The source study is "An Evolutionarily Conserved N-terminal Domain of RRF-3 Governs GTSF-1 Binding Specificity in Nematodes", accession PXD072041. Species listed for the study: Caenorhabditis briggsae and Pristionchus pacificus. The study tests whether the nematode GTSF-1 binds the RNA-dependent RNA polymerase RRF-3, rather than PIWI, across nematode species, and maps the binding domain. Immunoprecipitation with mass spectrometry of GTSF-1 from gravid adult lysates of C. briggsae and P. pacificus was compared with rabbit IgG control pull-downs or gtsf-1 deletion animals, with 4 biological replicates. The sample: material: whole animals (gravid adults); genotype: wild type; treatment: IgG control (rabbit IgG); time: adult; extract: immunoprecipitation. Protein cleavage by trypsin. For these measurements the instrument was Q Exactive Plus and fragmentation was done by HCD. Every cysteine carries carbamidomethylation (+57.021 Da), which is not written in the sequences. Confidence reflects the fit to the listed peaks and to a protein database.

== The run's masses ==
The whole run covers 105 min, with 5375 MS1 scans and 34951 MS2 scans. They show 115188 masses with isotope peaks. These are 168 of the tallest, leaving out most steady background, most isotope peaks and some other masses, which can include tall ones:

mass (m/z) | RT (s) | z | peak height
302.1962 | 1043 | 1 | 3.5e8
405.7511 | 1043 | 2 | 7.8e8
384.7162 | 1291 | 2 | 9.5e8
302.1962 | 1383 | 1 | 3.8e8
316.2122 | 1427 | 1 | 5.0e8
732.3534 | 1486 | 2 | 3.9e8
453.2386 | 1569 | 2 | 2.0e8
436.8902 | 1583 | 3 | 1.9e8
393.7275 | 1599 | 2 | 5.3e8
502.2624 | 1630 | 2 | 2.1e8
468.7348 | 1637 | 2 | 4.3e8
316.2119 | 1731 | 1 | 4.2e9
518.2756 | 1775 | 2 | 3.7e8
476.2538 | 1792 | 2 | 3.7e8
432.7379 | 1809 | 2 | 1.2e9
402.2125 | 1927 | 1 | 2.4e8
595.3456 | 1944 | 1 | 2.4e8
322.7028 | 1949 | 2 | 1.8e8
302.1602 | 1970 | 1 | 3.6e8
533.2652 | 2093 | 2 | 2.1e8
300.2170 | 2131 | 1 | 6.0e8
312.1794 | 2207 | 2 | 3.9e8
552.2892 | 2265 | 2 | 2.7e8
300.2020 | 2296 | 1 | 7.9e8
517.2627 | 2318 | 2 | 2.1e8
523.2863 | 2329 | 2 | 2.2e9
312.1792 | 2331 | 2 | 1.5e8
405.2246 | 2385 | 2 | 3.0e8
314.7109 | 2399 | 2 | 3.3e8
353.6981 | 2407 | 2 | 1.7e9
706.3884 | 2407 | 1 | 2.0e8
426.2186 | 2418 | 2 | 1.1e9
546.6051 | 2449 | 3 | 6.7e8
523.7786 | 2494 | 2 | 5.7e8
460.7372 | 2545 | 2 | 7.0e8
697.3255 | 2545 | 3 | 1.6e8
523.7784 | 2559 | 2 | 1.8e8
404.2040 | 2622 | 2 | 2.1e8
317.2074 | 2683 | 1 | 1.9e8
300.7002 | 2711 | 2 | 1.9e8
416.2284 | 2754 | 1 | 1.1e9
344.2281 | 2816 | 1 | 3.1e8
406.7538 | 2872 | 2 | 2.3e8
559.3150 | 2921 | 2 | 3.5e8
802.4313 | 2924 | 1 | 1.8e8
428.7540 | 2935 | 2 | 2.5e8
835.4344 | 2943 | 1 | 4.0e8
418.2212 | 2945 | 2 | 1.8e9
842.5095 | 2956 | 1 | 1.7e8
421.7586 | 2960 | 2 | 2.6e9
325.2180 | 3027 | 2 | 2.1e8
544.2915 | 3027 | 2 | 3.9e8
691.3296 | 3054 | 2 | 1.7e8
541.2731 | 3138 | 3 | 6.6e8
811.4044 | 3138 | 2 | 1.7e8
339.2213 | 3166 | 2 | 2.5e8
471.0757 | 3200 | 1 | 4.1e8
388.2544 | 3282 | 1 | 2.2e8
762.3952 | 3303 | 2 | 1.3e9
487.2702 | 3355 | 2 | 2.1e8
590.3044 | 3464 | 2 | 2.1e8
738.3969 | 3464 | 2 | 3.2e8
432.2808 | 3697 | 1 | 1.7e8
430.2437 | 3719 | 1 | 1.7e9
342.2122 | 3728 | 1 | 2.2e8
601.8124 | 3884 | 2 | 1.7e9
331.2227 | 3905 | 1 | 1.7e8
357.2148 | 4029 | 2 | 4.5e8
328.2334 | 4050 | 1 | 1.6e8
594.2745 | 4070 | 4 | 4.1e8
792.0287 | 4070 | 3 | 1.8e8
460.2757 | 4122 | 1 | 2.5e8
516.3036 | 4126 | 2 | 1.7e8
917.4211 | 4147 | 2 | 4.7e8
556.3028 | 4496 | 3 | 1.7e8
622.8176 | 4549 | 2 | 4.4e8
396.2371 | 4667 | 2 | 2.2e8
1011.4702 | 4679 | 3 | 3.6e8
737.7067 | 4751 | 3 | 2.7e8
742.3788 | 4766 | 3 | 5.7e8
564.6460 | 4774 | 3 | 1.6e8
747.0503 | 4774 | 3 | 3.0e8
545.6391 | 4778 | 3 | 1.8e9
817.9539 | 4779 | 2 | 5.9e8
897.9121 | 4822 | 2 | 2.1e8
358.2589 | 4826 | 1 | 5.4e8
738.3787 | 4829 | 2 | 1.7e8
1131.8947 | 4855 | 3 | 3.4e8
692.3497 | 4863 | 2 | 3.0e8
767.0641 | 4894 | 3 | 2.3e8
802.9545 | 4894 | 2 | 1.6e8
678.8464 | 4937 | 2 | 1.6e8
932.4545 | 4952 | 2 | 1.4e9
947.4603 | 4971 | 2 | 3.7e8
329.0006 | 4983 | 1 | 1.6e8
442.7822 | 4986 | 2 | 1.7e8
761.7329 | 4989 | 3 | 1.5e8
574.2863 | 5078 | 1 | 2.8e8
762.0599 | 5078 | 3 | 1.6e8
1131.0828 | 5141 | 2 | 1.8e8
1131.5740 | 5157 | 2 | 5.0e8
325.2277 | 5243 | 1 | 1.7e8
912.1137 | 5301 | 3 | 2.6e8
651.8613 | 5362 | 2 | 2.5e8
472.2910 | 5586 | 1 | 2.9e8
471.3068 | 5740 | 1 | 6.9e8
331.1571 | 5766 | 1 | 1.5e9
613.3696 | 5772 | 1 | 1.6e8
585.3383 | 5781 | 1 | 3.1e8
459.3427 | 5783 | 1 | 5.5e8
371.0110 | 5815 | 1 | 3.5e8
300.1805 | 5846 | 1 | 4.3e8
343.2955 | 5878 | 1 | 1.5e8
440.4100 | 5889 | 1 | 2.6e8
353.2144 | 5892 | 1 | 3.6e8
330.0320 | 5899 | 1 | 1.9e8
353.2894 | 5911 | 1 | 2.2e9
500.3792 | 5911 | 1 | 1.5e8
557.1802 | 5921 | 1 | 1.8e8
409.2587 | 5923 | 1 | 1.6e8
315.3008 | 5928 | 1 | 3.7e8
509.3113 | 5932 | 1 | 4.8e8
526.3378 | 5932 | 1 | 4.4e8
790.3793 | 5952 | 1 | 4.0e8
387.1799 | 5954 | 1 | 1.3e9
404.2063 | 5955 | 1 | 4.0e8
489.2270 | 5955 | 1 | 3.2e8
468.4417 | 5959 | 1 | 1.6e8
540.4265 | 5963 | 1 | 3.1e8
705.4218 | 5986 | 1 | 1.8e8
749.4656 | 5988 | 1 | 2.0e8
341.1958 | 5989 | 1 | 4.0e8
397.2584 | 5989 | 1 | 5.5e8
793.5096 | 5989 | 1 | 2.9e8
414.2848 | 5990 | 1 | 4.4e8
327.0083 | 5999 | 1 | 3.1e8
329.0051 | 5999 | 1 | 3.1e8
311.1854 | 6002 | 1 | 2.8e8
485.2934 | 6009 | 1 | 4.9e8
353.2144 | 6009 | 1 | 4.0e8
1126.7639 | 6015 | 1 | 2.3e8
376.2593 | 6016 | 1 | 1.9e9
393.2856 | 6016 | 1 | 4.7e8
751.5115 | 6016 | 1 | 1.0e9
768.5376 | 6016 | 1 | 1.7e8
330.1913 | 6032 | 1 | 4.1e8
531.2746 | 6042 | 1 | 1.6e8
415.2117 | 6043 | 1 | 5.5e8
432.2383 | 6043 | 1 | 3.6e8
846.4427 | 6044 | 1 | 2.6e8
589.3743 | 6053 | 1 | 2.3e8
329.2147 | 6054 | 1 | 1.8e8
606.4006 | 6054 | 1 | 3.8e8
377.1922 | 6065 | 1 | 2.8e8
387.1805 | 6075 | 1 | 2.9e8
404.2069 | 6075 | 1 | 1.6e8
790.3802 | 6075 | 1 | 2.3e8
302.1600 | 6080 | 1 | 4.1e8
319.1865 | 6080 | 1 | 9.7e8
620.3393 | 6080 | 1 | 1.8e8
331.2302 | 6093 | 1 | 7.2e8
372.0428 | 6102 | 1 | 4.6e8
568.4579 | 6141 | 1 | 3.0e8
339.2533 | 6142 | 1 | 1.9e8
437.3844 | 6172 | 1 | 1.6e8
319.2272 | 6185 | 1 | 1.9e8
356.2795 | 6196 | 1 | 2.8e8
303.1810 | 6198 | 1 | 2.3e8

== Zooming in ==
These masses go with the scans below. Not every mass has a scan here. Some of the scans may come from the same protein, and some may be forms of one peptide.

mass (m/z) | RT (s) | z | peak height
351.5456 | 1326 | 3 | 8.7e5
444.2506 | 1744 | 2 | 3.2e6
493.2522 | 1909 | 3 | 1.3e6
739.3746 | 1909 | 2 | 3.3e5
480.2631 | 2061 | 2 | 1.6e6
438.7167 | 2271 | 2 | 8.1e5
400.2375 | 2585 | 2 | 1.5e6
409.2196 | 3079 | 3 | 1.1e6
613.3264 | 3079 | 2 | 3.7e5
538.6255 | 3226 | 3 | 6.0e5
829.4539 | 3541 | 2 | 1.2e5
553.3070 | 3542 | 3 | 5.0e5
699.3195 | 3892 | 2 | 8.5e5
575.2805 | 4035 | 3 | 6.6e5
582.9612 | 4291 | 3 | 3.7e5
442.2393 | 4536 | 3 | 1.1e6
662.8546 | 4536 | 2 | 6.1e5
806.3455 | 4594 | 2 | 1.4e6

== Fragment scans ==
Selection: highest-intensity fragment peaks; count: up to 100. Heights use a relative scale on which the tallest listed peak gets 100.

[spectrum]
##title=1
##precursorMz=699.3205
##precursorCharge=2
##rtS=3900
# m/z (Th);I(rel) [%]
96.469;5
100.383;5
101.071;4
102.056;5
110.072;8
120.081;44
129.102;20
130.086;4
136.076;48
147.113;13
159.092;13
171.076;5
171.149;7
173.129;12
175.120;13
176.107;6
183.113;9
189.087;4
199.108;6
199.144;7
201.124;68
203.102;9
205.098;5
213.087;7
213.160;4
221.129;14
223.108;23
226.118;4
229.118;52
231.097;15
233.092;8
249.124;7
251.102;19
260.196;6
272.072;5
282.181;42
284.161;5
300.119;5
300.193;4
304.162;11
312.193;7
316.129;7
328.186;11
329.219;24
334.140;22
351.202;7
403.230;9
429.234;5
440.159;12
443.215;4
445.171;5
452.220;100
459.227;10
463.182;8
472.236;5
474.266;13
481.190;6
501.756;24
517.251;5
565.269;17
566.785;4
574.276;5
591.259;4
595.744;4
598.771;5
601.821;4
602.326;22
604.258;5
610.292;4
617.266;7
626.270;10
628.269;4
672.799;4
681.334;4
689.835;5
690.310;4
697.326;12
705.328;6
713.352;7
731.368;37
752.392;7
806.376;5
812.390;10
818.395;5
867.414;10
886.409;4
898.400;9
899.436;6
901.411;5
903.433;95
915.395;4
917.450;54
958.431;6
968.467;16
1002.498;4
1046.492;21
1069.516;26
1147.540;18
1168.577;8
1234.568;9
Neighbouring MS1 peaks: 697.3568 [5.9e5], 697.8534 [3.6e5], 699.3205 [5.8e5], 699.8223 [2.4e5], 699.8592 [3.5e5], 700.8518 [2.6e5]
Peptide candidates:
  YSTEWEQAVER (prob. 0.99)
Source protein: Isoleucine--tRNA ligase, cytoplasmic (WBGene00091800, A0A2A6C4Q8, Pristionchus pacificus)
Peak labels: 101.071 immonium Q | 102.056 immonium E | 136.076 immonium Y | 159.092 immonium W | 175.120 y1 | 223.108 a2 | 233.092 b2-H2O | 251.102 b2 | 304.162 y2 | 334.140 b3-H2O | 403.230 y3 | 445.171 int(EWE) | 459.227 y7^2 | 463.182 b4-H2O | 474.266 y4 | 481.190 b4 | 565.269 y9-H2O^2 | 574.276 y9^2 | 602.326 y5 | 690.310 precursor-H2O^2 | 713.352 y6-H2O | 731.368 y6 | 899.436 y7-H2O | 917.450 y7 | 1046.492 y8 | 1147.540 y9 | 1234.568 y10

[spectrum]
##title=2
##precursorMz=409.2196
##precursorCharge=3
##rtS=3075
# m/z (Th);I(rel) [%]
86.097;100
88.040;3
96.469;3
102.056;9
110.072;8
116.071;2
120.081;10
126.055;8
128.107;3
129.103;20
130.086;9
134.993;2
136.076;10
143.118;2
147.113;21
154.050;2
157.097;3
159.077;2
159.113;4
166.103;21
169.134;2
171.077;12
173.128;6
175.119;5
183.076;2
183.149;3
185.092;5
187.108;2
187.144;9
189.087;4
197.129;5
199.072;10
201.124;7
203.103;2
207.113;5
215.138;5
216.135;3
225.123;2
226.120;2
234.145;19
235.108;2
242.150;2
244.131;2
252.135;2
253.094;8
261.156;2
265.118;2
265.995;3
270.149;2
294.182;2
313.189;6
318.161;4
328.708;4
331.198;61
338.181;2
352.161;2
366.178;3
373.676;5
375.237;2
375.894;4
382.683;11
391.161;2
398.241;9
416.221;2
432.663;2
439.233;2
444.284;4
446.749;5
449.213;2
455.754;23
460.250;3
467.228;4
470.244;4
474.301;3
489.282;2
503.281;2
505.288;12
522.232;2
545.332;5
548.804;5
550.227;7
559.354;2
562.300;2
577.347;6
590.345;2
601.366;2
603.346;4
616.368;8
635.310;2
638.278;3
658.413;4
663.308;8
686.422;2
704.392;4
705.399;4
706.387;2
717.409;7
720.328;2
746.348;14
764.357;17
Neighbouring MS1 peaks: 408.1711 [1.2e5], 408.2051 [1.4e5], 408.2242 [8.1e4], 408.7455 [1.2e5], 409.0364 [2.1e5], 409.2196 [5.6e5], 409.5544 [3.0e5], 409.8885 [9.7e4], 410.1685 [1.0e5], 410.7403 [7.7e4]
Peptide candidates:
  ESVDHITIPSK (prob. 0.99)
Source protein: Isoleucine--tRNA ligase, cytoplasmic (WBGene00091800, A0A2A6C4Q8, Pristionchus pacificus)
Peak labels: 86.097 immonium L/I | 88.040 immonium D | 102.056 a1 | 110.072 immonium H | 129.103 y1-H2O | 130.086 y1-NH3 | 147.113 y1 | 157.097 y3-H2O^2 | 159.113 int(SV-CO) | 166.103 y3^2 | 185.092 int(PS) | 187.108 int(SV) | 187.144 int(IT-CO) | 189.087 a2 | 197.129 int(IT-H2O) | 199.072 b2-H2O | 215.138 int(IT) | 216.135 y2-H2O | 234.145 y2 | 253.094 int(DH) | 313.189 y3-H2O | 331.198 y3 | 352.161 int(VDH) | 366.178 int(DHI) | 382.683 b7-H2O^2 | 398.241 y7^2 | 444.284 y4 | 446.749 y8-H2O^2 | 455.754 y8^2 | 467.228 int(DHIT) | 505.288 y9^2 | 545.332 y5 | 548.804 y10^2 | 550.227 b5-H2O | 658.413 y6 | 663.308 b6-H2O | 764.357 b7-H2O

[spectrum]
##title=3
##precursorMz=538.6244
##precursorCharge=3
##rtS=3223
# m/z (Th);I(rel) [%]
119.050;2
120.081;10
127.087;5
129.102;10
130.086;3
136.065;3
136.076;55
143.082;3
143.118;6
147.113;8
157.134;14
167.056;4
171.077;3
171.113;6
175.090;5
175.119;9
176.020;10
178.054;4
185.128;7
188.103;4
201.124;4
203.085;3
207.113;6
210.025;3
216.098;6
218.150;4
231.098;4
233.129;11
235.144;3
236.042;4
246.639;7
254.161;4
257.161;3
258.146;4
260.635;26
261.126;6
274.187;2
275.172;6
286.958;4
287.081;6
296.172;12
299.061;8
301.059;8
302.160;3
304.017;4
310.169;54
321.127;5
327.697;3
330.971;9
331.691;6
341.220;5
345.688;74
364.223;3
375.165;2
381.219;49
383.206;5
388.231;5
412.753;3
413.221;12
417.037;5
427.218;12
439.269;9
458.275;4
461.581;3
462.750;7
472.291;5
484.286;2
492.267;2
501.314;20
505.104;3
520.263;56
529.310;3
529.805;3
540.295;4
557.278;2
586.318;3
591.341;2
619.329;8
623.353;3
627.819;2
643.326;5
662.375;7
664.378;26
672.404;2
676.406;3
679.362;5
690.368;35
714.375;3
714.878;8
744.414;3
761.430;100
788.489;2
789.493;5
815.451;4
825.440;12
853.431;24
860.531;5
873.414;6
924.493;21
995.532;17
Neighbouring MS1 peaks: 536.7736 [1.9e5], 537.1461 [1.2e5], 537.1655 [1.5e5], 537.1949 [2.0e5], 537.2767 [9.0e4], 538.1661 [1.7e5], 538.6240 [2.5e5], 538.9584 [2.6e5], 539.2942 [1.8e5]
Peptide candidates:
  RPEHVAYPYLNVR (prob. 0.99)
Source protein: Cytochrome c oxidase subunit (WBGene00101666, A0A454Y6F1, Pristionchus pacificus)
Peak labels: 136.076 immonium Y | 143.118 int(VA-CO) | 171.113 int(VA) | 175.119 y1 | 254.161 b2 | 257.161 y2-NH3 | 260.635 b4^2 | 274.187 y2 | 310.169 b5^2 | 345.688 b6^2 | 381.219 y6^2 | 383.206 b3 | 388.231 y3 | 427.218 b7^2 | 462.750 y7^2 | 484.286 y4-NH3 | 492.267 a4 | 501.314 y4 | 520.263 b4 | 557.278 b9^2 | 619.329 b5 | 662.375 a6 | 664.378 y5 | 690.368 b6 | 761.430 y6 | 825.440 a7 | 853.431 b7 | 924.493 y7 | 995.532 y8

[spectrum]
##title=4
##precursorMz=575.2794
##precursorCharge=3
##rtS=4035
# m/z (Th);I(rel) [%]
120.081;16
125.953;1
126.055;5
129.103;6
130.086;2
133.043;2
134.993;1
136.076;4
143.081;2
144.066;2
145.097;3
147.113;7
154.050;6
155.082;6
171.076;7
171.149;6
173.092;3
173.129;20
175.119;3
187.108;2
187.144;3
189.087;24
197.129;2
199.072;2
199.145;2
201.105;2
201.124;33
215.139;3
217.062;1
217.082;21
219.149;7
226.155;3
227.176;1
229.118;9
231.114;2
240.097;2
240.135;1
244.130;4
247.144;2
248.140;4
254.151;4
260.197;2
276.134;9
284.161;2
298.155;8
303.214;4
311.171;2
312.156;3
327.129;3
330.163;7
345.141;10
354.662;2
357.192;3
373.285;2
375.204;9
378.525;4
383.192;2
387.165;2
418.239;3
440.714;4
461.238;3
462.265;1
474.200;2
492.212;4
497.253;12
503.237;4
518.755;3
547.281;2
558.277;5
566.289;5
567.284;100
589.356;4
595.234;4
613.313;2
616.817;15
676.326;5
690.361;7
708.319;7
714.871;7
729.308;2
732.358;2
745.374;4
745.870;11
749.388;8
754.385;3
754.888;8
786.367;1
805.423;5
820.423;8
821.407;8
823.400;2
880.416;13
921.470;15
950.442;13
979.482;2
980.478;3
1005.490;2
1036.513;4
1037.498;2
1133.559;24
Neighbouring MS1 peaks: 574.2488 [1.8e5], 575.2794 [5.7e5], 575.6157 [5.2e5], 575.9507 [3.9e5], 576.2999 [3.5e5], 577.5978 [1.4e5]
Peptide candidates:
  SEQFVPGVGFEEDRK (prob. 0.99)
Source protein: Cytochrome c oxidase subunit (WBGene00101666, A0A454Y6F1, Pristionchus pacificus)
Peak labels: 120.081 immonium F | 129.103 y1-H2O | 130.086 y1-NH3 | 147.113 y1 | 155.082 int(PG) | 189.087 a2 | 197.129 int(VP) | 199.072 b2-H2O | 217.082 b2 | 219.149 int(FV-CO) | 247.144 int(FV) | 248.140 int(QF-CO) | 254.151 int(VPG) | 276.134 int(QF) | 303.214 y2 | 311.171 int(PGVG) | 327.129 b3-H2O | 345.141 b3 | 375.204 int(QFV) | 418.239 y3 | 440.714 y7^2 | 474.200 b4-H2O | 492.212 b4 | 518.755 y9^2 | 547.281 y4 | 558.277 y10-H2O^2 | 567.284 y10^2 | 616.817 y11^2 | 676.326 y5 | 690.361 y12^2 | 745.374 y13-H2O^2 | 745.870 y13-NH3^2 | 754.385 y13^2 | 823.400 y6 | 880.416 y7 | 979.482 y8 | 1036.513 y9 | 1133.559 y10

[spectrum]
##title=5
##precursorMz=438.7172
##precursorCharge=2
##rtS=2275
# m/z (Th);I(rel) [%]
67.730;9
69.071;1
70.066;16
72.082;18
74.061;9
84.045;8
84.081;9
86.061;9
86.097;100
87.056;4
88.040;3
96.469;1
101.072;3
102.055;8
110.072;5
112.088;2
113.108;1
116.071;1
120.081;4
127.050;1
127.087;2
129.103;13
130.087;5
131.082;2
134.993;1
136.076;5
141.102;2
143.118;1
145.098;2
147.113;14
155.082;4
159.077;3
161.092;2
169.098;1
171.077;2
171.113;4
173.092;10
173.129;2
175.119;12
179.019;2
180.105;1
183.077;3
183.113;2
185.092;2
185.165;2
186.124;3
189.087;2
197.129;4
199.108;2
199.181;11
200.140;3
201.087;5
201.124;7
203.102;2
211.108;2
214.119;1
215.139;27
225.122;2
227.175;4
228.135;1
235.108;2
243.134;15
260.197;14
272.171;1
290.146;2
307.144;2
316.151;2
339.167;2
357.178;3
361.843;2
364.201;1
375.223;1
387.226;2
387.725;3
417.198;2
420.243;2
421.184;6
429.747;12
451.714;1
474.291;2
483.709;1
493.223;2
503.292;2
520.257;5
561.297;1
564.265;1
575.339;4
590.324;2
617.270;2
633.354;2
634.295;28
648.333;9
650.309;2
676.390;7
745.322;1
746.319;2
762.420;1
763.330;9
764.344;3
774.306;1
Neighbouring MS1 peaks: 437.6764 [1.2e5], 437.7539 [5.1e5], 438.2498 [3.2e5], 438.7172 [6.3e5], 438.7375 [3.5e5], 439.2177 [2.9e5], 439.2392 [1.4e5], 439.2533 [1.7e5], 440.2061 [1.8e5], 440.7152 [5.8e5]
Peptide candidates:
  LENVMDR (prob. 0.99)
Source protein: Isoleucine--tRNA ligase, cytoplasmic (WBGene00091800, A0A2A6C4Q8, Pristionchus pacificus)
Peak labels: 72.082 immonium V | 84.045 immonium E-H2O | 86.097 immonium L/I | 87.056 immonium N | 88.040 immonium D | 102.055 immonium E | 112.088 immonium R-NH3 | 175.119 y1 | 186.124 int(NV-CO) | 214.119 int(NV) | 215.139 a2 | 225.122 b2-H2O | 243.134 b2 | 290.146 y2 | 339.167 b3-H2O | 357.178 b3 | 421.184 y3 | 520.257 y4 | 617.270 y5-NH3 | 634.295 y5 | 745.322 y6-H2O | 746.319 y6-NH3 | 763.330 y6

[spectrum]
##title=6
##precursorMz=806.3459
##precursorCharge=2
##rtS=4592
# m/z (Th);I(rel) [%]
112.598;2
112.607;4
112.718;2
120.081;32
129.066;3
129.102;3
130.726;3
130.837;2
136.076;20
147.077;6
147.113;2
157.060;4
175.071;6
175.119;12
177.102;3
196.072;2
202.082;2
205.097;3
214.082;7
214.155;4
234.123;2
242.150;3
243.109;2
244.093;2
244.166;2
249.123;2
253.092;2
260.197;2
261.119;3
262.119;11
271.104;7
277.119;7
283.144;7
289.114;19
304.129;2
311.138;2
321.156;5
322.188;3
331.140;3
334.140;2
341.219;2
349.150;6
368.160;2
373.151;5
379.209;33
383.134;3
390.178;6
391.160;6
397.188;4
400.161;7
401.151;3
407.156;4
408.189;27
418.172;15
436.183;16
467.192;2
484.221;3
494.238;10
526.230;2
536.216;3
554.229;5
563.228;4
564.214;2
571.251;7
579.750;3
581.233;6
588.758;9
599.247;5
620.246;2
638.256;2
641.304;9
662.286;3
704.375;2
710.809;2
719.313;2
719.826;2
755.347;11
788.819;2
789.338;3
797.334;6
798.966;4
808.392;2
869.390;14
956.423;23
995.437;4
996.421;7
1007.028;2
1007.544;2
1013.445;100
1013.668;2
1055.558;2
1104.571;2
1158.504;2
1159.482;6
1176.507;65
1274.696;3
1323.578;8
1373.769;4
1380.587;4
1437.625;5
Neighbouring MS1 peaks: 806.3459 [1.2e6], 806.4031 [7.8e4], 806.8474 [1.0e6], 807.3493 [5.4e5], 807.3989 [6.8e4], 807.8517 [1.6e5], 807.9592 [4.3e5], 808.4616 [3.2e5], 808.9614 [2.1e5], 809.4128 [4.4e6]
Peptide candidates:
  SSGGFYGSNNFDGFR (prob. 0.99)
Source protein: Cytochrome c oxidase subunit (WBGene00101666, A0A454Y6F1, Pristionchus pacificus)
Peak labels: 120.081 immonium F | 136.076 immonium Y | 147.077 a2 | 157.060 b2-H2O | 175.071 b2 | 175.119 y1 | 177.102 int(GF-CO) | 202.082 int(SN) | 205.097 int(GF) | 214.082 b3-H2O | 234.123 int(NF-CO) | 261.119 a4 | 262.119 int(NF) | 271.104 b4-H2O | 283.144 int(FY-CO) | 289.114 b4 | 311.138 int(FY) | 322.188 y2 | 349.150 int(SGGF) | 368.160 int(GFY) | 379.209 y3 | 408.189 a5 | 418.172 b5-H2O | 436.183 b5 | 467.192 int(FDGF) | 494.238 y4 | 571.251 a6 | 579.750 y10-H2O^2 | 581.233 b6-H2O | 588.758 y10^2 | 599.247 b6 | 638.256 b7-H2O | 641.304 y5 | 662.286 y11^2 | 719.313 y13^2 | 755.347 y6 | 797.334 precursor-H2O^2 | 869.390 y7 | 956.423 y8 | 995.437 y9-H2O | 996.421 y9-NH3 | 1013.445 y9 | 1158.504 y10-H2O | 1159.482 y10-NH3 | 1176.507 y10 | 1323.578 y11 | 1380.587 y12 | 1437.625 y13

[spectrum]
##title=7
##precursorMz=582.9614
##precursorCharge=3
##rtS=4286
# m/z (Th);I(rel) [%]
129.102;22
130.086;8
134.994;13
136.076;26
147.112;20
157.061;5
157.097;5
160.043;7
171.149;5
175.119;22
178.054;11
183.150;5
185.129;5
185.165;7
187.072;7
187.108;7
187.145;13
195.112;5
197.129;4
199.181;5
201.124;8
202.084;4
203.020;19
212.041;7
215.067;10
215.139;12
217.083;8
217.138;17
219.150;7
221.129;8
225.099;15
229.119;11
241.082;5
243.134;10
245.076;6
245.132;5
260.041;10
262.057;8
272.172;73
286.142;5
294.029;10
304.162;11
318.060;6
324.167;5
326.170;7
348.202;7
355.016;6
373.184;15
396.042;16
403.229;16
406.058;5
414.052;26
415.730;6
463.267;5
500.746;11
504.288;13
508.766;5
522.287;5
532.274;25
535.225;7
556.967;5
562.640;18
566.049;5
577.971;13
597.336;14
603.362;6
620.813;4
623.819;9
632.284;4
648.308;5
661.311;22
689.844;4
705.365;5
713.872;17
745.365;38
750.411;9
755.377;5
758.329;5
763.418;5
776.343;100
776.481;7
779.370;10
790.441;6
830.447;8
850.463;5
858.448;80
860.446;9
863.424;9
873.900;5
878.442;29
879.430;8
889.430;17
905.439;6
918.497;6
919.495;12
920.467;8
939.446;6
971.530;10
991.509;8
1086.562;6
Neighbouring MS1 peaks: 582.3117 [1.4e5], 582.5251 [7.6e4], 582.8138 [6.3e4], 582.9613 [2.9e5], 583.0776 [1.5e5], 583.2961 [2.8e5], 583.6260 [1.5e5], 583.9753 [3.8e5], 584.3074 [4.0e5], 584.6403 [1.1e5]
Peptide candidates:
  LPHPNADLIDEEVER (prob. 0.99)
Source protein: Isoleucine--tRNA ligase, cytoplasmic (WBGene00091800, A0A2A6C4Q8, Pristionchus pacificus)
Peak labels: 175.119 y1 | 183.150 a2 | 304.162 y2 | 348.202 b3 | 373.184 b7^2 | 403.229 y3 | 532.274 y4 | 632.284 int(PHPNAD) | 661.311 y5 | 745.365 b7 | 758.329 y6-H2O | 776.343 y6 | 830.447 a8 | 858.448 b8 | 889.430 y7 | 971.530 b9 | 1086.562 b10

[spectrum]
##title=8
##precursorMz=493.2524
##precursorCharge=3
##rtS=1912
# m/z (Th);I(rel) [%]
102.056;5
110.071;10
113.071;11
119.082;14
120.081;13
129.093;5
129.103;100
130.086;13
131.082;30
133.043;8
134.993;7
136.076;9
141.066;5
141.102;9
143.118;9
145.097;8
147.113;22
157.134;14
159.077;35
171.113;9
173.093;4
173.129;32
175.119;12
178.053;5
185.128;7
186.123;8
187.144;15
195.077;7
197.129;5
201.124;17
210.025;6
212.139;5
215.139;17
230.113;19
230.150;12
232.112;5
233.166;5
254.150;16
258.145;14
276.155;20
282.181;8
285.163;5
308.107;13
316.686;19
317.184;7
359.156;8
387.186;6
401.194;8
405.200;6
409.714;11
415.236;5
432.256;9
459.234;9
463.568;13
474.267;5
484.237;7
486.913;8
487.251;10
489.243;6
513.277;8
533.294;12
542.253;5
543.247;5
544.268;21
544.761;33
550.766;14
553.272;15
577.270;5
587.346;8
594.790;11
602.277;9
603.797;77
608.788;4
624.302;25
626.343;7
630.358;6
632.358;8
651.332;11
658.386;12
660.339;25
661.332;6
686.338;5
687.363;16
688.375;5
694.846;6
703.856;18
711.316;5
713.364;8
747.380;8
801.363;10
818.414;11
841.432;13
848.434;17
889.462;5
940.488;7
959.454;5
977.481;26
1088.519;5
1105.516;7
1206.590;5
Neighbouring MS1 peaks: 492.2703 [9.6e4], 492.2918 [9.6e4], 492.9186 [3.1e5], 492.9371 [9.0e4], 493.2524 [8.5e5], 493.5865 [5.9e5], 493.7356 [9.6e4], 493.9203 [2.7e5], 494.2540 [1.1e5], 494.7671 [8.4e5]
Peptide candidates:
  ASLTQETDVKEEK (prob. 0.99)
Source protein: Isoleucine--tRNA ligase, cytoplasmic (WBGene00091800, A0A2A6C4Q8, Pristionchus pacificus)
Peak labels: 102.056 immonium E | 129.103 y1-H2O | 130.086 y1-NH3 | 131.082 a2 | 141.066 b2-H2O | 147.113 y1 | 159.077 b2 | 173.129 int(SL-CO) | 187.144 int(LT-CO) | 197.129 int(LT-H2O) | 201.124 int(SL) | 215.139 int(LT) | 230.113 int(TQ) | 254.150 b3-H2O | 258.145 y2-H2O | 276.155 y2 | 316.686 y5^2 | 359.156 int(TQE) | 387.186 y3-H2O | 405.200 y3 | 484.237 b5-NH3 | 487.251 precursor-H2O^3 | 489.243 y8^2 | 533.294 y4 | 544.268 y9-H2O^2 | 544.761 y9-NH3^2 | 553.272 y9^2 | 594.790 y10-H2O^2 | 603.797 y10^2 | 632.358 y5 | 651.332 y11-H2O^2 | 660.339 y11^2 | 694.846 y12-H2O^2 | 703.856 y12^2 | 747.380 y6 | 848.434 y7 | 977.481 y8 | 1088.519 y9-NH3 | 1206.590 y10

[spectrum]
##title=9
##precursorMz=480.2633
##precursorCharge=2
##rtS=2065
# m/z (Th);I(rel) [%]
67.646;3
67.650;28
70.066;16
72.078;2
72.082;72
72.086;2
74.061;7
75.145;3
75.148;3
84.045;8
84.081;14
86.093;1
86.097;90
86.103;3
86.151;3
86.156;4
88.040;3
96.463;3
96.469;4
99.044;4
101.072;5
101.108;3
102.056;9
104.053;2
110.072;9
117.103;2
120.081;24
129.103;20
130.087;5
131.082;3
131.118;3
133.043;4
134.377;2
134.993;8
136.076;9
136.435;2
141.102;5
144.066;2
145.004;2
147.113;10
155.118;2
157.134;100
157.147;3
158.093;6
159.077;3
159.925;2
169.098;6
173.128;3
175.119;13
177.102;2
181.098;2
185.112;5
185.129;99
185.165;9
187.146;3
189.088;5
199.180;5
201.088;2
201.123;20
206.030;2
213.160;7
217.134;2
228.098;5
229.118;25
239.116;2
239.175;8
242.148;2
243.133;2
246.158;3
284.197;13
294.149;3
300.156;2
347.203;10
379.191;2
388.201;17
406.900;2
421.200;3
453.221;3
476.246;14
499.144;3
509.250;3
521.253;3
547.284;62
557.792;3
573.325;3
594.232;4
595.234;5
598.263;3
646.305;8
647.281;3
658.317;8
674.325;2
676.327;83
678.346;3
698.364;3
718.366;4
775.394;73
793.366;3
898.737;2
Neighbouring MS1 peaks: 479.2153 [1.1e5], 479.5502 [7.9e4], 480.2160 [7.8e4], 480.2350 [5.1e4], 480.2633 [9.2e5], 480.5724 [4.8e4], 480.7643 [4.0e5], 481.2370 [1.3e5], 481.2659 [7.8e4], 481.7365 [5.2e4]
Peptide candidates:
  ALVEAETAR (prob. 0.95)
Source protein: Isoleucine--tRNA ligase, cytoplasmic (WBGene00091800, A0A2A6C4Q8, Pristionchus pacificus)
Peak labels: 72.082 immonium V | 74.061 immonium T | 84.045 immonium E-H2O | 86.097 immonium L/I | 102.056 immonium E | 157.134 a2 | 158.093 y1-NH3 | 175.119 y1 | 185.129 b2 | 185.165 int(LV-CO) | 201.088 int(EA) | 201.123 int(VE-CO) | 213.160 int(LV) | 229.118 int(VE) | 246.158 y2 | 284.197 b3 | 300.156 int(VEA) | 347.203 y3 | 388.201 y7^2 | 476.246 y4 | 547.284 y5 | 658.317 y6-H2O | 676.327 y6 | 775.394 y7

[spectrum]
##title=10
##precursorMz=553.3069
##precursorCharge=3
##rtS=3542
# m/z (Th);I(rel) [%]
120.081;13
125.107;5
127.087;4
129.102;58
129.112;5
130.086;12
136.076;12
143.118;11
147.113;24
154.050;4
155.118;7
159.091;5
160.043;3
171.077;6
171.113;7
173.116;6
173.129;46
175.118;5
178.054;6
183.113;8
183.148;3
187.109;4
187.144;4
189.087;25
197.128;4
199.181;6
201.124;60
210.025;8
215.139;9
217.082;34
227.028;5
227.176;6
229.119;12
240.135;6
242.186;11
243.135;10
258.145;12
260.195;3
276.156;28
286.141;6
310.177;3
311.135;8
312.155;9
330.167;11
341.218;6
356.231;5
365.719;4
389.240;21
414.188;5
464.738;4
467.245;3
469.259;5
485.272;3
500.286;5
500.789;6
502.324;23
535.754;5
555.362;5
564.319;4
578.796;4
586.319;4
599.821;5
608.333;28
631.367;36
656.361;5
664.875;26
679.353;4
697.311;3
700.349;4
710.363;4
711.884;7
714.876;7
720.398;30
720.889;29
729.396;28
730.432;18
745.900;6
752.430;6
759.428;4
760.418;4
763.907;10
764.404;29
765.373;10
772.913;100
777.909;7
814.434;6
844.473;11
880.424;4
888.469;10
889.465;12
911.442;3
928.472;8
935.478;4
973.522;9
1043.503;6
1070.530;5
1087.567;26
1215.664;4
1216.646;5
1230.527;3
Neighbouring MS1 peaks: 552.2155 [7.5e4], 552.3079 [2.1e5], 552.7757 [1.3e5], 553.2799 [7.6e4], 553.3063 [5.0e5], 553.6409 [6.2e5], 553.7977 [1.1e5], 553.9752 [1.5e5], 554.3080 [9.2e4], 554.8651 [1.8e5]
Peptide candidates:
  LSELKNENVEIIEK (prob. 0.99)
Source protein: Isoleucine--tRNA ligase, cytoplasmic (WBGene00091800, A0A2A6C4Q8, Pristionchus pacificus)
Peak labels: 129.102 y1-H2O | 130.086 y1-NH3 | 147.113 y1 | 173.129 a2 | 183.113 b2-H2O | 189.087 int(SE-CO) | 199.181 int(II-CO) | 201.124 b2 | 215.139 int(EL-CO) | 217.082 int(SE) | 227.176 int(II) | 229.119 int(VE) | 242.186 int(LK) | 243.135 int(EL) | 258.145 y2-H2O | 276.156 y2 | 312.155 b3-H2O | 330.167 b3 | 356.231 int(LKN) | 365.719 y6^2 | 389.240 y3 | 464.738 b8^2 | 485.272 int(ELKN) | 502.324 y4 | 578.796 b10^2 | 599.821 y10-NH3^2 | 608.333 y10^2 | 631.367 y5 | 656.361 y11-NH3^2 | 664.875 y11^2 | 720.398 y12-H2O^2 | 720.889 y12-NH3^2 | 729.396 y12^2 | 730.432 y6 | 763.907 y13-H2O^2 | 764.404 y13-NH3^2 | 772.913 y13^2 | 814.434 b7 | 844.473 y7 | 911.442 b8-NH3 | 928.472 b8 | 973.522 y8 | 1070.530 y9-NH3 | 1087.567 y9 | 1215.664 y10

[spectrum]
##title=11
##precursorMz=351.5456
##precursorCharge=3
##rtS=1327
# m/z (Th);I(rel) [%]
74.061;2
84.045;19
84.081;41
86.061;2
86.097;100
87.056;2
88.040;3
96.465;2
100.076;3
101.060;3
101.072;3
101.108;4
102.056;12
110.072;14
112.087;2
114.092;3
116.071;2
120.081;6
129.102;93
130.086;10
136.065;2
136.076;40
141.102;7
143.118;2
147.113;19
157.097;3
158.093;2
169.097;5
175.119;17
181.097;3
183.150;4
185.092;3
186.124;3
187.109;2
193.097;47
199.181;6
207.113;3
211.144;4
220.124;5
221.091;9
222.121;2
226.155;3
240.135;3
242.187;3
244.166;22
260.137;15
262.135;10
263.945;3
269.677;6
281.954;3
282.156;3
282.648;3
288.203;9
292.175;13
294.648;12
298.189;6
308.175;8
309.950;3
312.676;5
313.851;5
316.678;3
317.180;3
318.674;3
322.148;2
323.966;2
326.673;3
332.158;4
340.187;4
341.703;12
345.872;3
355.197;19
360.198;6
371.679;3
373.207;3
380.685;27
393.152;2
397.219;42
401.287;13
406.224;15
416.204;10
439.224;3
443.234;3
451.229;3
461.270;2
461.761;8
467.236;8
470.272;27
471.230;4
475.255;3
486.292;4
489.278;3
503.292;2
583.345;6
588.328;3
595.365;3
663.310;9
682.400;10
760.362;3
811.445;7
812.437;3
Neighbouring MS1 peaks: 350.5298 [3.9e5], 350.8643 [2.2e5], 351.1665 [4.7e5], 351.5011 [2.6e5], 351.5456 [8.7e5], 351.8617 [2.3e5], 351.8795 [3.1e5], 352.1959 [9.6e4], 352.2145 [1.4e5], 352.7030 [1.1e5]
Peptide candidates:
  LKESGHLIR (prob. 0.99)
Source protein: Isoleucine--tRNA ligase, cytoplasmic (WBGene00091800, A0A2A6C4Q8, Pristionchus pacificus)
Peak labels: 84.045 immonium E-H2O | 84.081 immonium K-NH3 | 86.097 immonium L/I | 101.108 immonium K | 102.056 immonium E | 110.072 immonium H | 112.087 immonium R-NH3 | 158.093 y1-NH3 | 175.119 y1 | 242.187 b2 | 269.677 y4^2 | 288.203 y2 | 298.189 y5^2 | 313.851 y8^3 | 326.673 b6^2 | 341.703 y6^2 | 345.872 precursor-NH3^3 | 397.219 y7-H2O^2 | 401.287 y3 | 406.224 y7^2 | 461.270 y8-H2O^2 | 461.761 y8-NH3^2 | 470.272 y8^2 | 595.365 y5 | 682.400 y6 | 811.445 y7

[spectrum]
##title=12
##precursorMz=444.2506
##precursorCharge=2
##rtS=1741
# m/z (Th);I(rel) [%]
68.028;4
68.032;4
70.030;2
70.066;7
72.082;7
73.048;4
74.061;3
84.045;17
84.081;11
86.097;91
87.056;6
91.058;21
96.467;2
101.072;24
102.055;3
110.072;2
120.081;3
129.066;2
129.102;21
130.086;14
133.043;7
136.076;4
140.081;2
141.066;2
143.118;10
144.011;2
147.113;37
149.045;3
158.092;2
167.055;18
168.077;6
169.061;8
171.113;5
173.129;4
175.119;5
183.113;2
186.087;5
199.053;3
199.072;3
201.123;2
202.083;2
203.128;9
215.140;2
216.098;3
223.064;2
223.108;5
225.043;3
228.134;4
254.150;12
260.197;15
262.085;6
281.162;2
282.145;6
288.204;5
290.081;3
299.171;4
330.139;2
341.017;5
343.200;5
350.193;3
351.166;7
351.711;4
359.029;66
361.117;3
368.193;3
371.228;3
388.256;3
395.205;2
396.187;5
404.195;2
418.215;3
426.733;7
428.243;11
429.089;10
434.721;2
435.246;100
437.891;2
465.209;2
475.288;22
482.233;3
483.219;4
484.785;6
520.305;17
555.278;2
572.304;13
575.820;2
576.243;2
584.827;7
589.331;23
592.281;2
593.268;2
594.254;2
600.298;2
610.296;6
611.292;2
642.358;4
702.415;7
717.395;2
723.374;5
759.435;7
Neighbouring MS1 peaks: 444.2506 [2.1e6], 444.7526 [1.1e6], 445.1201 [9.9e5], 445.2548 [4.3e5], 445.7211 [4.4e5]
Peptide candidates:
  QGLNSQLK (prob. 0.99)
Source protein: Cytochrome c oxidase subunit (WBGene00101666, A0A454Y6F1, Pristionchus pacificus)
Peak labels: 84.045 immonium Q-NH3 | 84.081 immonium K-NH3 | 86.097 immonium L/I | 87.056 immonium N | 101.072 a1 | 129.102 y1-H2O | 130.086 y1-NH3 | 143.118 int(GL-CO) | 147.113 y1 | 158.092 a2 | 168.077 b2-H2O | 169.061 b2-NH3 | 171.113 int(GL) | 186.087 b2 | 202.083 int(NS) | 216.098 int(SQ) | 228.134 int(LN) | 260.197 y2 | 281.162 b3-H2O | 282.145 b3-NH3 | 299.171 b3 | 330.139 int(NSQ) | 343.200 y6-NH3^2 | 351.711 y6^2 | 371.228 y3-NH3 | 388.256 y3 | 395.205 b4-H2O | 396.187 b4-NH3 | 435.246 precursor-H2O^2 | 475.288 y4 | 482.233 b5-H2O | 483.219 b5-NH3 | 572.304 y5-NH3 | 589.331 y5 | 610.296 b6-H2O | 702.415 y6 | 723.374 b7-H2O | 759.435 y7

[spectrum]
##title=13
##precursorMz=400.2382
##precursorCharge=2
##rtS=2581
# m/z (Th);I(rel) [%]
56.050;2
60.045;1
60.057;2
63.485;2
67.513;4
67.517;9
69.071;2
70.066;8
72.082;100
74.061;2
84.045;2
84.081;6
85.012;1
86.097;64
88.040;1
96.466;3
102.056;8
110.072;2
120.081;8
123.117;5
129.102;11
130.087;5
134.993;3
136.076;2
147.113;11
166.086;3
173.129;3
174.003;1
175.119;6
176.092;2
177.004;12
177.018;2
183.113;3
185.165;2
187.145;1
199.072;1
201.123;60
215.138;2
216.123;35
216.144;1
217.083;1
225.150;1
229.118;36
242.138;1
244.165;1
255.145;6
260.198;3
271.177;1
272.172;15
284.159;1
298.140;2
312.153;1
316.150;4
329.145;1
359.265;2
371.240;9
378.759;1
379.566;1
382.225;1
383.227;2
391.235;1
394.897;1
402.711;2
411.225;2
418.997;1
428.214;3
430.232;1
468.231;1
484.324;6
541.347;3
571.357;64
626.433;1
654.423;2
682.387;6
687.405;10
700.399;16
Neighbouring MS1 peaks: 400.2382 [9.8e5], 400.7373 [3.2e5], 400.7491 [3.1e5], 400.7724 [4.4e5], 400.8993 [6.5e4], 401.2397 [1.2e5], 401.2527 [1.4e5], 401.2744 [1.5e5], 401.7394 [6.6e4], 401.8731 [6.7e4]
Peptide candidates:
  VESLVPR (prob. 0.95)
Source protein: Isoleucine--tRNA ligase, cytoplasmic (WBGene00091800, A0A2A6C4Q8, Pristionchus pacificus)
Peak labels: 60.045 immonium S | 70.066 immonium P | 72.082 immonium V | 84.045 immonium E-H2O | 86.097 immonium L/I | 102.056 immonium E | 175.119 y1 | 199.072 int(ES-H2O) | 201.123 a2 | 217.083 int(ES) | 229.118 b2 | 255.145 y2-NH3 | 272.172 y2 | 298.140 b3-H2O | 316.150 b3 | 371.240 y3 | 391.235 precursor-H2O^2 | 411.225 b4-H2O | 484.324 y4 | 571.357 y5 | 682.387 y6-H2O | 700.399 y6

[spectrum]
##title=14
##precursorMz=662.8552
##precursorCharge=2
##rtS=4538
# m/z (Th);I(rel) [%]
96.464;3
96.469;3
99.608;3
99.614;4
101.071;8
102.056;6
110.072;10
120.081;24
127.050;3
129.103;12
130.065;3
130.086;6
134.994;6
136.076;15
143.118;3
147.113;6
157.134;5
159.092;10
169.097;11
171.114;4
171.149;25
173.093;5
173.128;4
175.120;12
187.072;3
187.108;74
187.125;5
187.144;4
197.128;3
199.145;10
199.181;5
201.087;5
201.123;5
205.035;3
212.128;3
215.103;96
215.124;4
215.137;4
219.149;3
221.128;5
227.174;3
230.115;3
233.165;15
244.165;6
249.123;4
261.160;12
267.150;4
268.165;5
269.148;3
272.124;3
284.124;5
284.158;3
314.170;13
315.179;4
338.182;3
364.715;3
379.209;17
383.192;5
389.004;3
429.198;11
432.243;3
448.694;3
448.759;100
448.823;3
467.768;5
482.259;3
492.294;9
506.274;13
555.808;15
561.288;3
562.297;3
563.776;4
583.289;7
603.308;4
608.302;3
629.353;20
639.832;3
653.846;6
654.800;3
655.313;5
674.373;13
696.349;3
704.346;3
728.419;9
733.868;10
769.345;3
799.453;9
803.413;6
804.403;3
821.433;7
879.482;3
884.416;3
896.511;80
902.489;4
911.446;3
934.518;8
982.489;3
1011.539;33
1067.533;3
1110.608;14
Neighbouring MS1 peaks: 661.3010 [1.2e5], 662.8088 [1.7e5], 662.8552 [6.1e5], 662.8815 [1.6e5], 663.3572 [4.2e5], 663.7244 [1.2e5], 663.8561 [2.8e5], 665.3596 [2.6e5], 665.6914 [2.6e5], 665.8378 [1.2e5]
Peptide candidates:
  DVVDPAVHIGFR (prob. 0.99)
Source protein: Isoleucine--tRNA ligase, cytoplasmic (WBGene00091800, A0A2A6C4Q8, Pristionchus pacificus)
Peak labels: 110.072 immonium H | 120.081 immonium F | 143.118 int(AV-CO) | 169.097 int(PA) | 171.114 int(AV) | 171.149 int(VV-CO) | 175.120 y1 | 187.108 a2 | 199.145 int(VV) | 215.103 b2 | 268.165 int(PAV) | 284.124 int(DPA) | 314.170 b3 | 364.715 y6^2 | 379.209 y3 | 383.192 int(VDPA) | 429.198 b4 | 448.759 y8^2 | 492.294 y4 | 506.274 y9^2 | 555.808 y10^2 | 629.353 y5 | 653.846 precursor-H2O^2 | 728.419 y6 | 799.453 y7 | 879.482 y8-NH3 | 896.511 y8 | 1011.539 y9 | 1110.608 y10

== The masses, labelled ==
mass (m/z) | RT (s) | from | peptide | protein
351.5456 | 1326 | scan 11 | LKESGHLIR | Isoleucine--tRNA ligase, cytoplasmic (A0A2A6C4Q8)
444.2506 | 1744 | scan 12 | QGLNSQLK | Cytochrome c oxidase subunit (A0A454Y6F1)
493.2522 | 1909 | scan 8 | ASLTQETDVKEEK | Isoleucine--tRNA ligase, cytoplasmic (A0A2A6C4Q8)
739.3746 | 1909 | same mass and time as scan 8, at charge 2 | ASLTQETDVKEEK | Isoleucine--tRNA ligase, cytoplasmic (A0A2A6C4Q8)
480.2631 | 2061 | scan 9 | ALVEAETAR | Isoleucine--tRNA ligase, cytoplasmic (A0A2A6C4Q8)
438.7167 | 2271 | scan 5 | LENVMDR | Isoleucine--tRNA ligase, cytoplasmic (A0A2A6C4Q8)
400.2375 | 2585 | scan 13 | VESLVPR | Isoleucine--tRNA ligase, cytoplasmic (A0A2A6C4Q8)
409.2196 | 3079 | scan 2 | ESVDHITIPSK | Isoleucine--tRNA ligase, cytoplasmic (A0A2A6C4Q8)
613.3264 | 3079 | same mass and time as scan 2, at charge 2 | ESVDHITIPSK | Isoleucine--tRNA ligase, cytoplasmic (A0A2A6C4Q8)
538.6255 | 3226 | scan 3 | RPEHVAYPYLNVR | Cytochrome c oxidase subunit (A0A454Y6F1)
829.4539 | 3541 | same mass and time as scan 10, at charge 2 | LSELKNENVEIIEK | Isoleucine--tRNA ligase, cytoplasmic (A0A2A6C4Q8)
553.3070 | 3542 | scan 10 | LSELKNENVEIIEK | Isoleucine--tRNA ligase, cytoplasmic (A0A2A6C4Q8)
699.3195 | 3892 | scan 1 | YSTEWEQAVER | Isoleucine--tRNA ligase, cytoplasmic (A0A2A6C4Q8)
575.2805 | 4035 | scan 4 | SEQFVPGVGFEEDRK | Cytochrome c oxidase subunit (A0A454Y6F1)
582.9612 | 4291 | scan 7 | LPHPNADLIDEEVER | Isoleucine--tRNA ligase, cytoplasmic (A0A2A6C4Q8)
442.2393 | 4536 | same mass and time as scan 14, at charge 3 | DVVDPAVHIGFR | Isoleucine--tRNA ligase, cytoplasmic (A0A2A6C4Q8)
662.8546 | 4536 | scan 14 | DVVDPAVHIGFR | Isoleucine--tRNA ligase, cytoplasmic (A0A2A6C4Q8)
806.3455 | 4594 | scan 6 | SSGGFYGSNNFDGFR | Cytochrome c oxidase subunit (A0A454Y6F1)

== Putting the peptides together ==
- Scans 1, 2, 5, 7, 8, 9, 10, 11, 13 and 14: 10 peptides of Isoleucine--tRNA ligase, cytoplasmic (WBGene00091800, A0A2A6C4Q8, Pristionchus pacificus). These scans cover residues 129-139, 202-213, 265-278, 382-390, 420-426, 502-512, 686-692, 798-812, 1016-1024 and 1044-1056 of its 1140 residues.
- Scans 3, 4, 6 and 12: 4 peptides of Cytochrome c oxidase subunit (WBGene00101666, A0A454Y6F1, Pristionchus pacificus). These scans cover residues 21-43, 83-95 and 113-127 of its 129 residues.